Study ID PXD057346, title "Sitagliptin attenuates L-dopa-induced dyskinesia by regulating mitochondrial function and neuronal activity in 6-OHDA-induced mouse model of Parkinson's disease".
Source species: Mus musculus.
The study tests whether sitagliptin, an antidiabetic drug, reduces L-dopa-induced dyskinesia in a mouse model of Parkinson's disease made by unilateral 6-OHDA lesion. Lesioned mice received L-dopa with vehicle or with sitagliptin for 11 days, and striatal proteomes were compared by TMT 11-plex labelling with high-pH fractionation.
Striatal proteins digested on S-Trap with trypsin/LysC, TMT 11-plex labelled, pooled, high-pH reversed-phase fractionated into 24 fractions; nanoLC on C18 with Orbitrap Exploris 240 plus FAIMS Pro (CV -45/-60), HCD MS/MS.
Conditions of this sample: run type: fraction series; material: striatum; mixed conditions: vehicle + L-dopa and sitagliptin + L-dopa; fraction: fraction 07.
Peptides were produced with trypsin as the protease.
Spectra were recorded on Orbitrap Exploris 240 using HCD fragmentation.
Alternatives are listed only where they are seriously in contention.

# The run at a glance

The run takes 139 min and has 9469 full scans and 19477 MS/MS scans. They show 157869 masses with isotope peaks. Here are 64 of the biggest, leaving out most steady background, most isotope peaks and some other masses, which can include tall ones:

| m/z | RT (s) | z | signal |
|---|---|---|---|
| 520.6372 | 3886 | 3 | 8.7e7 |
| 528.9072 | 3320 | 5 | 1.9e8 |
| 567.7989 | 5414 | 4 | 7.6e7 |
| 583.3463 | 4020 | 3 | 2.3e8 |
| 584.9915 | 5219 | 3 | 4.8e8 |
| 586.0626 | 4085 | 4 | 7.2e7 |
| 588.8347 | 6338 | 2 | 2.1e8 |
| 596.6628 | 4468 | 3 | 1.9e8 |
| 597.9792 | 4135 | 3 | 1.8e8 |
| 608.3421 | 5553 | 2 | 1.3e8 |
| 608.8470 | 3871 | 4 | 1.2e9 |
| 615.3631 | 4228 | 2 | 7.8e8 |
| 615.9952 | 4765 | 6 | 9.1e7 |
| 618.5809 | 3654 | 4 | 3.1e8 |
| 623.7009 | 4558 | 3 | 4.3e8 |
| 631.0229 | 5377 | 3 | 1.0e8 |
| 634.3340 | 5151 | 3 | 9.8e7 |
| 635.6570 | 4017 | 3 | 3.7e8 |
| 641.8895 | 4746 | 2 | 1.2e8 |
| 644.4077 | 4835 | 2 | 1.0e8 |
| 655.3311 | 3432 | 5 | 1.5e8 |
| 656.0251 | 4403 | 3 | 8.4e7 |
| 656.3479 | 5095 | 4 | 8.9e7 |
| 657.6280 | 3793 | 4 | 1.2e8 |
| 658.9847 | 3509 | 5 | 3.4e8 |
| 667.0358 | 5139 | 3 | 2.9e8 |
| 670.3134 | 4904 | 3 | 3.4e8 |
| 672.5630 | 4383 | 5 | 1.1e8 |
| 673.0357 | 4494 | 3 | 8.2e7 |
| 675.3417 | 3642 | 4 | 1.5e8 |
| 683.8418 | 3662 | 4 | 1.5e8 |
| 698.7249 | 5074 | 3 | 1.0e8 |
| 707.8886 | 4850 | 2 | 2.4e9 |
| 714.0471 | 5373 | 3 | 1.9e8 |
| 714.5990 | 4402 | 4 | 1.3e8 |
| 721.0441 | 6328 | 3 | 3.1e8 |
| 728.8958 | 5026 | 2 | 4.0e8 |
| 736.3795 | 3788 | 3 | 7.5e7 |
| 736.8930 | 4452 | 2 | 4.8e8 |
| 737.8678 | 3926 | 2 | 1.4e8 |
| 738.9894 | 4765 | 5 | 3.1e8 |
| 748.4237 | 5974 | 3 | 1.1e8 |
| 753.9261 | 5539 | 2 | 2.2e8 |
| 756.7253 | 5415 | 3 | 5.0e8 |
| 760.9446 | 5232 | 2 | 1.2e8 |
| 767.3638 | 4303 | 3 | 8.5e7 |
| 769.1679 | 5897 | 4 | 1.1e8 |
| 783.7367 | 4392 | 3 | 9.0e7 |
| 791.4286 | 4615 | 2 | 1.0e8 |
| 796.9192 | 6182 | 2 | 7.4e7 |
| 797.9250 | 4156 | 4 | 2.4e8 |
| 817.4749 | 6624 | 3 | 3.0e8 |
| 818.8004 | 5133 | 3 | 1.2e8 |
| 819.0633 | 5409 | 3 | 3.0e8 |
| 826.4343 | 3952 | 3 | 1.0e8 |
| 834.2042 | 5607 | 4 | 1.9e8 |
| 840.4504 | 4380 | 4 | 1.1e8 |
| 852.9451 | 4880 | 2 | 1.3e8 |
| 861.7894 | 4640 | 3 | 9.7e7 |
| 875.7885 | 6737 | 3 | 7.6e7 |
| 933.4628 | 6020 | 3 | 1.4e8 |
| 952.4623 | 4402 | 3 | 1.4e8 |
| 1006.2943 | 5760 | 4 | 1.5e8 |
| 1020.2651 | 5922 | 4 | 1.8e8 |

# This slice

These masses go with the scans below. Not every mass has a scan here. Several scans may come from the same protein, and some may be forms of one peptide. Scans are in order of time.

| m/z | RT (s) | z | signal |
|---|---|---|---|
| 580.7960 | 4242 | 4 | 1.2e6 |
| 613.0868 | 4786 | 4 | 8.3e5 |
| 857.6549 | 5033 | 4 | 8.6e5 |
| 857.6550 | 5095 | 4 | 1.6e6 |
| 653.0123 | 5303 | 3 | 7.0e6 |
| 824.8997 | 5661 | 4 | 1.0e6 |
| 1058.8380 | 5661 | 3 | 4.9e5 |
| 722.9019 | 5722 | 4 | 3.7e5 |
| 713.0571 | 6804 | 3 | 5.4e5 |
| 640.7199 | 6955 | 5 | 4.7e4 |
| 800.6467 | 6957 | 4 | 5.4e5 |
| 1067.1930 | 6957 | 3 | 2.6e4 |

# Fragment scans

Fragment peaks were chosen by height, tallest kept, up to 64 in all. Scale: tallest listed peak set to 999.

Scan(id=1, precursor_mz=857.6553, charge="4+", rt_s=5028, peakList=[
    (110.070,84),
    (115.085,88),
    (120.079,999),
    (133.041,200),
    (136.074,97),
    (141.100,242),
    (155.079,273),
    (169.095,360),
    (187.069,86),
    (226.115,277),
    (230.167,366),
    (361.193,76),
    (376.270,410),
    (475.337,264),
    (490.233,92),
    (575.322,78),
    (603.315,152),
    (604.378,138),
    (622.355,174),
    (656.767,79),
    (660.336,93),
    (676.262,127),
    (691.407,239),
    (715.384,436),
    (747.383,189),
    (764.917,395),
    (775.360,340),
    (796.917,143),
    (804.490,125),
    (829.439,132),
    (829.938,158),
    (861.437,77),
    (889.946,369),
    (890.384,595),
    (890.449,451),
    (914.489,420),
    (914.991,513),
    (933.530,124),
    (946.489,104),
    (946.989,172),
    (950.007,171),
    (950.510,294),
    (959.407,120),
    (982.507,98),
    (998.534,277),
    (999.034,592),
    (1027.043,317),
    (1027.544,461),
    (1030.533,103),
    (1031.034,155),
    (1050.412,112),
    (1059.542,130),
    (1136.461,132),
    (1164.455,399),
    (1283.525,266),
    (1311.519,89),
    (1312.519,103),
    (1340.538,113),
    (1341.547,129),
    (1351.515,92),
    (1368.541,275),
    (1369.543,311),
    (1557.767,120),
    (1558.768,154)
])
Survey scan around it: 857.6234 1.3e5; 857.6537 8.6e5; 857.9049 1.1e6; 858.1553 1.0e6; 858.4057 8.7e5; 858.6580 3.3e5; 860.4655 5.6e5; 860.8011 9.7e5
Matched peaks:
376.27 y1
475.34 y2
604.38 y3
691.41 y4
804.49 y5
933.53 y6
747.38 y11++
796.92 y12++
861.44 y13++
889.95 y14++
946.49 y15++
1030.53 y17++
361.19 b3
490.23 b4
603.32 b5
660.34 b6
775.36 b7
890.38 b8
1050.41 b9
1164.46 b10
1311.52 b11
1368.54 b12
715.38 y11-CH4SO++
764.92 y12-CH4SO++
829.44 y13-CH4SO++
914.49 y15-CH4SO++
998.53 y17-CH4SO++
1351.52 b12-NH3
676.26 b12-NH3++
959.41 b18-NH3++
575.32 a5
1136.46 a10
1283.53 a11
226.12 int GPA
120.08 Imm-F
133.04 Imm-C(cam)
230.17 cleaved tag
829.94 y13-CH4SO++ isotope
890.45 y14++ isotope
914.99 y15-CH4SO++ isotope
946.99 y15++ isotope
999.03 y17-CH4SO++ isotope
1031.03 y17++ isotope
1312.52 b11 isotope
1369.54 b12 isotope
Ranking:
#1 FGRELGDDC[Carbamidomethyl]NFGPALGEVGEAM[Oxidation]RELSEVK[TMT6plex] - near certain, 99%
Protein: Endophilin-A1 (Sh3gl2, Q62420)

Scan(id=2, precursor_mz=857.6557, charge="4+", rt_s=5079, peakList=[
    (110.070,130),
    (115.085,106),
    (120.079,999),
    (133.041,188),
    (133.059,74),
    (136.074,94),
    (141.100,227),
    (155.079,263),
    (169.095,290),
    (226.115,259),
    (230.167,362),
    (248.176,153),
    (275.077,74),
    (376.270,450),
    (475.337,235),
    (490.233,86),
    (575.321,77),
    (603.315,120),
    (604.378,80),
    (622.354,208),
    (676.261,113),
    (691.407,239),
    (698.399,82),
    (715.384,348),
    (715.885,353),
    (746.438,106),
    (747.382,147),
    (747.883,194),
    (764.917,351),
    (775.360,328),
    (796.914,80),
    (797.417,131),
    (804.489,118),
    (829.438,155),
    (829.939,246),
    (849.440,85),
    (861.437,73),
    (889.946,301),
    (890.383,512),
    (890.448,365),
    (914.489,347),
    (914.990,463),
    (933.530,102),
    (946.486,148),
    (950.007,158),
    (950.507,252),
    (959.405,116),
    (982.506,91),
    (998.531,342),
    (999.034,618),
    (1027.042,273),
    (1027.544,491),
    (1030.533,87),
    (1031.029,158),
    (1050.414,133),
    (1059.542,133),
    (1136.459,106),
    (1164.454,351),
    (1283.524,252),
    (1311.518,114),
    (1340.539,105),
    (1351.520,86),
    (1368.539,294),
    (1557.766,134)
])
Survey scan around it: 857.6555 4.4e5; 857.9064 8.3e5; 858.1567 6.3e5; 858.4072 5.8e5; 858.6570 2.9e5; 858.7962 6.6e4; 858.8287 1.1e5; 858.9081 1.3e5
The same precursor as scan 1. Recurring here: that scan's y5, y6, y11++, y12++, y13++, y14++, y15++ and y17++.
Matched peaks:
376.27 y1
475.34 y2
604.38 y3
691.41 y4
804.49 y5
933.53 y6
747.38 y11++
796.91 y12++
861.44 y13++
889.95 y14++
946.49 y15++
1030.53 y17++
490.23 b4
603.32 b5
775.36 b7
890.38 b8
1050.41 b9
1164.45 b10
1311.52 b11
1368.54 b12
715.38 y11-CH4SO++
764.92 y12-CH4SO++
829.44 y13-CH4SO++
914.49 y15-CH4SO++
998.53 y17-CH4SO++
1351.52 b12-NH3
676.26 b12-NH3++
959.41 b18-NH3++
575.32 a5
1136.46 a10
1283.52 a11
1340.54 a12
226.12 int GPA
120.08 Imm-F
133.04 Imm-C(cam)
230.17 cleaved tag
715.89 y11-CH4SO++ isotope
747.88 y11++ isotope
797.42 y12++ isotope
829.94 y13-CH4SO++ isotope
890.45 y14++ isotope
914.99 y15-CH4SO++ isotope
999.03 y17-CH4SO++ isotope
1031.03 y17++ isotope
Ranking:
#1 FGRELGDDC[Carbamidomethyl]NFGPALGEVGEAM[Oxidation]RELSEVK[TMT6plex] - near certain, 99%
Protein: Endophilin-A1 (Sh3gl2, Q62420)

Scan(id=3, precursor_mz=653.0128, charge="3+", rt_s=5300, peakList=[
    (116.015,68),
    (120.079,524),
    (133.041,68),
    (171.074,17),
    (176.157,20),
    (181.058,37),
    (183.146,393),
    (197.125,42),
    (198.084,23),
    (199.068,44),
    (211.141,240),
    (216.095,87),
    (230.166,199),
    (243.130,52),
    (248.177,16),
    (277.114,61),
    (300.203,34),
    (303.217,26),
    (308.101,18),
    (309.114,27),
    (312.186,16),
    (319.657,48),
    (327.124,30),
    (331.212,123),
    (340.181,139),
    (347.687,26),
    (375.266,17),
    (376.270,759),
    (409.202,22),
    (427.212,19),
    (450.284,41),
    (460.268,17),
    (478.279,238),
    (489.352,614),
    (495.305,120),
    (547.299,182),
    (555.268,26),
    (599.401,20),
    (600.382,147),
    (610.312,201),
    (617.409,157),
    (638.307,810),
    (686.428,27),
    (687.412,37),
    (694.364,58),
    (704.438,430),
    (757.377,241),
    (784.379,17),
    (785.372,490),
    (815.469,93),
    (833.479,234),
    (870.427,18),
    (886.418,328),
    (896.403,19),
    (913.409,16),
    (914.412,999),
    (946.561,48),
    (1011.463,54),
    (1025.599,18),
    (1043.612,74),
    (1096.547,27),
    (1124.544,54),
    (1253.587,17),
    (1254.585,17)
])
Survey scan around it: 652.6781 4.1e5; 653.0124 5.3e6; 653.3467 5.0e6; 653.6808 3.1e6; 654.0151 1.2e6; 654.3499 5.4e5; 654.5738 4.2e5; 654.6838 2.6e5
Matched peaks:
376.27 y1
489.35 y2
617.41 y3
704.44 y4
833.48 y5
946.56 y6
1043.61 y7
331.21 b1
478.28 b2
638.31 b3
785.37 b4
914.41 b5
1011.46 b6
1124.54 b7
1253.59 b8
599.40 y3-H2O
600.38 y3-NH3
686.43 y4-H2O
687.41 y4-NH3
815.47 y5-H2O
1025.60 y7-H2O
460.27 b2-H2O
896.40 b5-H2O
303.22 a1
450.28 a2
610.31 a3
757.38 a4
886.42 a5
1096.55 a7
183.15 int PL-CO
198.08 int SQ-H2O
211.14 int PL
216.10 int SQ
243.13 int LE
277.11 int FE
308.10 int FC[Carbamidomethyl]
340.18 int EPL
427.21 int PLES
555.27 int PLESQ
120.08 Imm-F
133.04 Imm-C(cam)
230.17 cleaved tag
1254.59 b8 isotope
Ranking:
#1 [TMT6plex]-TFC[Carbamidomethyl]FEPLESQIK[TMT6plex] - near certain, 99%
Protein: Ubiquitin-like modifier-activating enzyme 6 (Uba6, Q8C7R4)

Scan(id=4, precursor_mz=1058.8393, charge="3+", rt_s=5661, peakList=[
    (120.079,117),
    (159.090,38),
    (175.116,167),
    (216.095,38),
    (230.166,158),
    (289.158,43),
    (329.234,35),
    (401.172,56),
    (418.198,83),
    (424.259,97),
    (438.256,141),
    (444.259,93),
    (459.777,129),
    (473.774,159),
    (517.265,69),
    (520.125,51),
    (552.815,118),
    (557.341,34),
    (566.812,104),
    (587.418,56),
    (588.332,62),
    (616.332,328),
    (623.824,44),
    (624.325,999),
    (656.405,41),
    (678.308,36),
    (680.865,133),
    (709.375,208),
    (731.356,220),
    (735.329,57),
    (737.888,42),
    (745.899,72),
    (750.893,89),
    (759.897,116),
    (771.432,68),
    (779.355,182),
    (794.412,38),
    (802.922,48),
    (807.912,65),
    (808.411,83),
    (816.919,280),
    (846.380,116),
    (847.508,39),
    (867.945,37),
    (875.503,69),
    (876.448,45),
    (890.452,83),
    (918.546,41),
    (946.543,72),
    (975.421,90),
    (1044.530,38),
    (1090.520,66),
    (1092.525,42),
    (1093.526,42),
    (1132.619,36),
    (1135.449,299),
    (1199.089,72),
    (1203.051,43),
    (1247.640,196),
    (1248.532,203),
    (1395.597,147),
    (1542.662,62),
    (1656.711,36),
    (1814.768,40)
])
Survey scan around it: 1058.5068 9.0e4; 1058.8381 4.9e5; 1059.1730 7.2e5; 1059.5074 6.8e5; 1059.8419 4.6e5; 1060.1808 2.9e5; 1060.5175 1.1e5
Matched peaks:
175.12 y1
418.20 y3
517.27 y4
616.33 y5
731.36 y6
846.38 y7
975.42 y8
1135.45 y9
1248.53 y10
1395.60 y11
1542.66 y12
1656.71 y13
1814.77 y15
587.42 b1
875.50 b3
438.26 b3++
946.54 b4
473.77 b4++
1132.62 b5
566.81 b5++
1247.64 b6
624.33 b6++
680.87 b7++
709.38 b8++
759.90 b9++
816.92 b10++
890.45 b11++
401.17 y3-NH3
750.89 b9-H2O++
807.91 b10-H2O++
808.41 b10-NH3++
847.51 a3
918.55 a4
216.10 int TN
520.13 int C[Carbamidomethyl]EDD
120.08 Imm-F
159.09 Imm-W
230.17 cleaved tag
Ranking:
#1 [TMT6plex]-K[TMT6plex]C[Carbamidomethyl]QAWDLGTNFFLC[Carbamidomethyl]EDDVVNER - near certain, 99%
Protein: Ubiquitin-like modifier-activating enzyme 6 (Uba6, Q8C7R4)

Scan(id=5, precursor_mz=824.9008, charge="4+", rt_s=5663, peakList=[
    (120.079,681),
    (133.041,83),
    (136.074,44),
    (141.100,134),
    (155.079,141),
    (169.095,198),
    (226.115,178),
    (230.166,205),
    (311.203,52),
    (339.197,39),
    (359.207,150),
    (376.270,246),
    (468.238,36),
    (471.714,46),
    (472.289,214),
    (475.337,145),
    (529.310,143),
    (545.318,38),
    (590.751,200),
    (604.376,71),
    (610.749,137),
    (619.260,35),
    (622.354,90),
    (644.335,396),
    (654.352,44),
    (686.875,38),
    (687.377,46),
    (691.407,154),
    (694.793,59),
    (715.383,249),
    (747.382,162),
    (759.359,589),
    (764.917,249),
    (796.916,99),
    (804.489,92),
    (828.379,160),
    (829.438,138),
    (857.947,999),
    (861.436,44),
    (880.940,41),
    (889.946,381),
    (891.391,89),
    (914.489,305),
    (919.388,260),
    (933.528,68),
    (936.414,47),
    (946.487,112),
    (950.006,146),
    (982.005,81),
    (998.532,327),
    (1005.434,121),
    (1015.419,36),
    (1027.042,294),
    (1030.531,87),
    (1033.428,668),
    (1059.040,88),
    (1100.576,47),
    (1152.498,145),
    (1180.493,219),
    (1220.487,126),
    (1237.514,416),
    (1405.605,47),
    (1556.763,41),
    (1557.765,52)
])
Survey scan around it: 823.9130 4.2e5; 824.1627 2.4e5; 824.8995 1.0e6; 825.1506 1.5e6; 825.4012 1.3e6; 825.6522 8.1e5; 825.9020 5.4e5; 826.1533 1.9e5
Compared with scan 1, this peptide measures about 131.02 Da lighter. The peaks in common include scan 1's y5, y6, y11++, y12++, y13++, y14++, y15++ and y17++. Shifted by that mass: scan 1's b4 to 359.21 (b1 here), b5 to 472.29 (b2 here), b6 to 529.31 (b3 here), b7 to 644.34 (b4 here), b8 to 759.36 (b5 here).
Matched peaks:
376.27 y1
475.34 y2
604.38 y3
691.41 y4
804.49 y5
933.53 y6
545.32 y7++
654.35 y9++
747.38 y11++
796.92 y12++
861.44 y13++
889.95 y14++
946.49 y15++
982.01 y16++
1030.53 y17++
1059.04 y18++
359.21 b1
472.29 b2
529.31 b3
644.34 b4
759.36 b5
919.39 b6
1033.43 b7
1180.49 b8
1237.51 b9
1405.61 b11
622.35 y9-CH4SO++
715.38 y11-CH4SO++
764.92 y12-CH4SO++
829.44 y13-CH4SO++
857.95 y14-CH4SO++
880.94 y14-H2O++
914.49 y15-CH4SO++
950.01 y16-CH4SO++
998.53 y17-CH4SO++
1027.04 y18-CH4SO++
1015.42 b7-H2O
1220.49 b9-NH3
891.39 a6
1005.43 a7
1152.50 a8
141.10 int PA-CO
155.08 int GP
169.10 int PA
226.12 int GPA
339.20 int GPAL
468.24 int PALGE
120.08 Imm-F
133.04 Imm-C(cam)
230.17 cleaved tag
Ranking:
#1 [TMT6plex]-ELGDDC[Carbamidomethyl]NFGPALGEVGEAM[Oxidation]RELSEVK[TMT6plex] - near certain, 99%
Protein: Endophilin-A1 (Sh3gl2, Q62420)

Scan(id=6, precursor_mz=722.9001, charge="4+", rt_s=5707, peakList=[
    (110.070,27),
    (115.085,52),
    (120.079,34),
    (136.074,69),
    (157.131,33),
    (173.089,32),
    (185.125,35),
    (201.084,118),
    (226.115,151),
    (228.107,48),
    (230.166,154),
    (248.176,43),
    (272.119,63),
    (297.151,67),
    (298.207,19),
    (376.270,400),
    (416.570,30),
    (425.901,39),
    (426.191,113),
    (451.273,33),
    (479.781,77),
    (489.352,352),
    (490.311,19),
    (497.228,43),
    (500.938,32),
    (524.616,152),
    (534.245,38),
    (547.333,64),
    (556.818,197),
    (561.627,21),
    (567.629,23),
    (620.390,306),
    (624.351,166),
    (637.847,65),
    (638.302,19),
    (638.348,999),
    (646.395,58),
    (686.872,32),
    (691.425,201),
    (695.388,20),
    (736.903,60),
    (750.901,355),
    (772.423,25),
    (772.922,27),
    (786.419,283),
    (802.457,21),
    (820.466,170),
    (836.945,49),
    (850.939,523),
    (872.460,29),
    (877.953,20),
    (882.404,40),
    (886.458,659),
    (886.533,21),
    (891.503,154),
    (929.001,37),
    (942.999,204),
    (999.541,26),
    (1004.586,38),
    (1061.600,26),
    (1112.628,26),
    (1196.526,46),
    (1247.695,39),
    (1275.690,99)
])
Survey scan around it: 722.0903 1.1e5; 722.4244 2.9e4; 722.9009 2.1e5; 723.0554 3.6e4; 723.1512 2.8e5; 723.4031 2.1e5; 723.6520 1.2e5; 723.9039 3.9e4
Matched peaks:
376.27 y1
489.35 y2
620.39 y3
691.43 y4
820.47 y5
891.50 y6
1004.59 y7
451.27 b4++
479.78 b5++
1112.63 b7
556.82 b7++
1275.69 b8
638.35 b8++
686.87 b9++
750.90 b10++
786.42 b11++
850.94 b12++
886.46 b13++
943.00 b14++
999.54 b15++
802.46 y5-H2O
877.95 b13-NH3++
1247.70 a8
157.13 int AL-CO
173.09 int AE-CO
185.13 int AL
201.08 int AE
226.12 int PQ
272.12 int AEA
297.15 int PQA
298.21 int ALL
426.19 int PQAE
497.23 int PQAEA
136.07 Imm-Y
230.17 cleaved tag
Ranking:
#1 [TMT6plex]-GQEK[TMT6plex]GPGYPQAEALLAEAMLK[TMT6plex] - near certain, 99%
Protein: Endophilin-A1 (Sh3gl2, Q62420)

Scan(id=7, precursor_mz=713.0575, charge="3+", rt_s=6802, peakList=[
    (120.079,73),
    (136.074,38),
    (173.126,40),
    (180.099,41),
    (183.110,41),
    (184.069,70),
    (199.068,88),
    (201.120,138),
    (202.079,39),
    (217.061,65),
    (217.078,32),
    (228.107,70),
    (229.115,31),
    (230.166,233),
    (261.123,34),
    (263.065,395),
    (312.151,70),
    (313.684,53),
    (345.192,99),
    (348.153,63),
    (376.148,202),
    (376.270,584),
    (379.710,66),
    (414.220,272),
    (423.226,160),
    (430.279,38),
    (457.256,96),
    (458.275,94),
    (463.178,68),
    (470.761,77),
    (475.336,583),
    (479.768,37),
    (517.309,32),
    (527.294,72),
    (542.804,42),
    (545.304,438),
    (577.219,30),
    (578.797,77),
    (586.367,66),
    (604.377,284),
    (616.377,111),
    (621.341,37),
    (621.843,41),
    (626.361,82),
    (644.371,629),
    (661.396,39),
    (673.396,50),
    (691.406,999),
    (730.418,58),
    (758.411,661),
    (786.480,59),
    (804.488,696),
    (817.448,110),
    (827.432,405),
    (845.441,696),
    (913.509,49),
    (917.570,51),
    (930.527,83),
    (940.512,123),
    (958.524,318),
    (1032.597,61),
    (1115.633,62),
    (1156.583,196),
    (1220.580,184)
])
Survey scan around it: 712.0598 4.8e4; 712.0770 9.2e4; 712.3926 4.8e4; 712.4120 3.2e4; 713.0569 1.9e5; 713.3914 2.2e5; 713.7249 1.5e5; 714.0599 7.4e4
Matched peaks:
376.27 y1
475.34 y2
604.38 y3
691.41 y4
804.49 y5
917.57 y6
1032.60 y7
345.19 b1
458.28 b2
545.30 b3
644.37 b4
758.41 b5
845.44 b6
958.52 b7
1220.58 b9
586.37 y3-H2O
673.40 y4-H2O
786.48 y5-H2O
1115.63 y8-CH4SO
527.29 b3-H2O
626.36 b4-H2O
827.43 b6-H2O
940.51 b7-H2O
1156.58 b9-CH4SO
430.28 a2
517.31 a3
616.38 a4
730.42 a5
817.45 a6
930.53 a7
173.13 int LS-CO
183.11 int LS-H2O
184.07 int NS-H2O
199.07 int SE-H2O
201.12 int LS
202.08 int NS
217.08 int SE
229.12 int DI
261.12 int LM[Oxidation]
263.07 int M[Oxidation]D
348.15 int SLM[Oxidation]
376.15 int LM[Oxidation]D
463.18 int SLM[Oxidation]D
230.17 cleaved tag
Ranking:
#1 [TMT6plex]-DLSVNSLM[Oxidation]DILSEVK[TMT6plex] - near certain, 99%
Protein: Ubiquitin-like modifier-activating enzyme 6 (Uba6, Q8C7R4)

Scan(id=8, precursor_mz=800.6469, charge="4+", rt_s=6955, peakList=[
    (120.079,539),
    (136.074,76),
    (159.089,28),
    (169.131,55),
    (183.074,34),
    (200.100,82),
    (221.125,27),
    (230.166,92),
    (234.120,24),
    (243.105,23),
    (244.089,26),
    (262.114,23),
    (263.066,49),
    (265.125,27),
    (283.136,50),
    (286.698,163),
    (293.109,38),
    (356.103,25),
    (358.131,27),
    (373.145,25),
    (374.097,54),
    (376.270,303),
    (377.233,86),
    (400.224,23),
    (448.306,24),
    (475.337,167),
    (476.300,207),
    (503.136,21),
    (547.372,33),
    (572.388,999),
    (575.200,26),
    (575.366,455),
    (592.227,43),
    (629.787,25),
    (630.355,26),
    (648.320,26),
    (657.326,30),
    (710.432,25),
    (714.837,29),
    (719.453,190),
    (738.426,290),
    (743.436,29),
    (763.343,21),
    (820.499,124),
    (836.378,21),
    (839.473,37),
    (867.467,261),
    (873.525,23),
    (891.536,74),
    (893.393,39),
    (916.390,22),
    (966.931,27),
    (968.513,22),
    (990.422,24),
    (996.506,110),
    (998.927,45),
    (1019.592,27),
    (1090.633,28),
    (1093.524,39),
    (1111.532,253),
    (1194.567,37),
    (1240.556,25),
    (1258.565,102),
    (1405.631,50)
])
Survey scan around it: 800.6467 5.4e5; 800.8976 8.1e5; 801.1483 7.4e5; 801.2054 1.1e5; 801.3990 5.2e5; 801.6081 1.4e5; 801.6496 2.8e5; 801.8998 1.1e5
Matched peaks:
376.27 y1
475.34 y2
572.39 y3
286.70 y3++
719.45 y4
820.50 y5
891.54 y6
1019.59 y7
1090.63 y8
377.23 b1
476.30 b2
575.37 b3
738.43 b4
867.47 b5
996.51 b6
1111.53 b7
1258.57 b8
1405.63 b9
873.53 y6-H2O
1093.52 b7-H2O
1194.57 b8-CH4SO
1240.56 b8-H2O
448.31 a2
547.37 a3
710.43 a4
839.47 a5
968.51 a6
200.10 int AQ
234.12 int NF-CO
243.11 int QN
244.09 int DQ
262.11 int NF
263.07 int DM[Oxidation]
293.11 int YE
358.13 int DQN
120.08 Imm-F
136.07 Imm-Y
230.17 cleaved tag
Ranking:
#1 [TMT6plex]-FVVYEEDM[Oxidation]FSDQNFLAQATFPVK[TMT6plex] - near certain, 99%
Protein: 1-phosphatidylinositol 4,5-bisphosphate phosphodiesterase gamma-1 (Plcg1, Q62077)

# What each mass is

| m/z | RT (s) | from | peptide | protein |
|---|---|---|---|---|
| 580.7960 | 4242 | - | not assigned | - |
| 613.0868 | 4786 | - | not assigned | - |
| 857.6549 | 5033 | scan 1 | FGRELGDDC[Carbamidomethyl]NFGPALGEVGEAM[Oxidation]RELSEVK[TMT6plex] | Sh3gl2 |
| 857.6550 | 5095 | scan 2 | FGRELGDDC[Carbamidomethyl]NFGPALGEVGEAM[Oxidation]RELSEVK[TMT6plex] | Sh3gl2 |
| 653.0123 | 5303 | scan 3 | [TMT6plex]-TFC[Carbamidomethyl]FEPLESQIK[TMT6plex] | Uba6 |
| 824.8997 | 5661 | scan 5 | [TMT6plex]-ELGDDC[Carbamidomethyl]NFGPALGEVGEAM[Oxidation]RELSEVK[TMT6plex] | Sh3gl2 |
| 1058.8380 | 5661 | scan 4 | [TMT6plex]-K[TMT6plex]C[Carbamidomethyl]QAWDLGTNFFLC[Carbamidomethyl]EDDVVNER | Uba6 |
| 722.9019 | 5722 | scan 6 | [TMT6plex]-GQEK[TMT6plex]GPGYPQAEALLAEAMLK[TMT6plex] | Sh3gl2 |
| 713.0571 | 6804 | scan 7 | [TMT6plex]-DLSVNSLM[Oxidation]DILSEVK[TMT6plex] | Uba6 |
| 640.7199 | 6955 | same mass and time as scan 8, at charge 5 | [TMT6plex]-FVVYEEDM[Oxidation]FSDQNFLAQATFPVK[TMT6plex] | Plcg1 |
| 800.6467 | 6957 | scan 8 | [TMT6plex]-FVVYEEDM[Oxidation]FSDQNFLAQATFPVK[TMT6plex] | Plcg1 |
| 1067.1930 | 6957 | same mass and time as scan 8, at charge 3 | [TMT6plex]-FVVYEEDM[Oxidation]FSDQNFLAQATFPVK[TMT6plex] | Plcg1 |

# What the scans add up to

- Scans 1, 2, 5 and 6: 3 peptides of Endophilin-A1 (Sh3gl2, Q62420). These scans cover residues 79-128 of its 352 residues.
- Scans 3, 4 and 7: 3 peptides of Ubiquitin-like modifier-activating enzyme 6 (Uba6, Q8C7R4). These scans cover residues 95-116, 296-307 and 777-791 of its 1053 residues.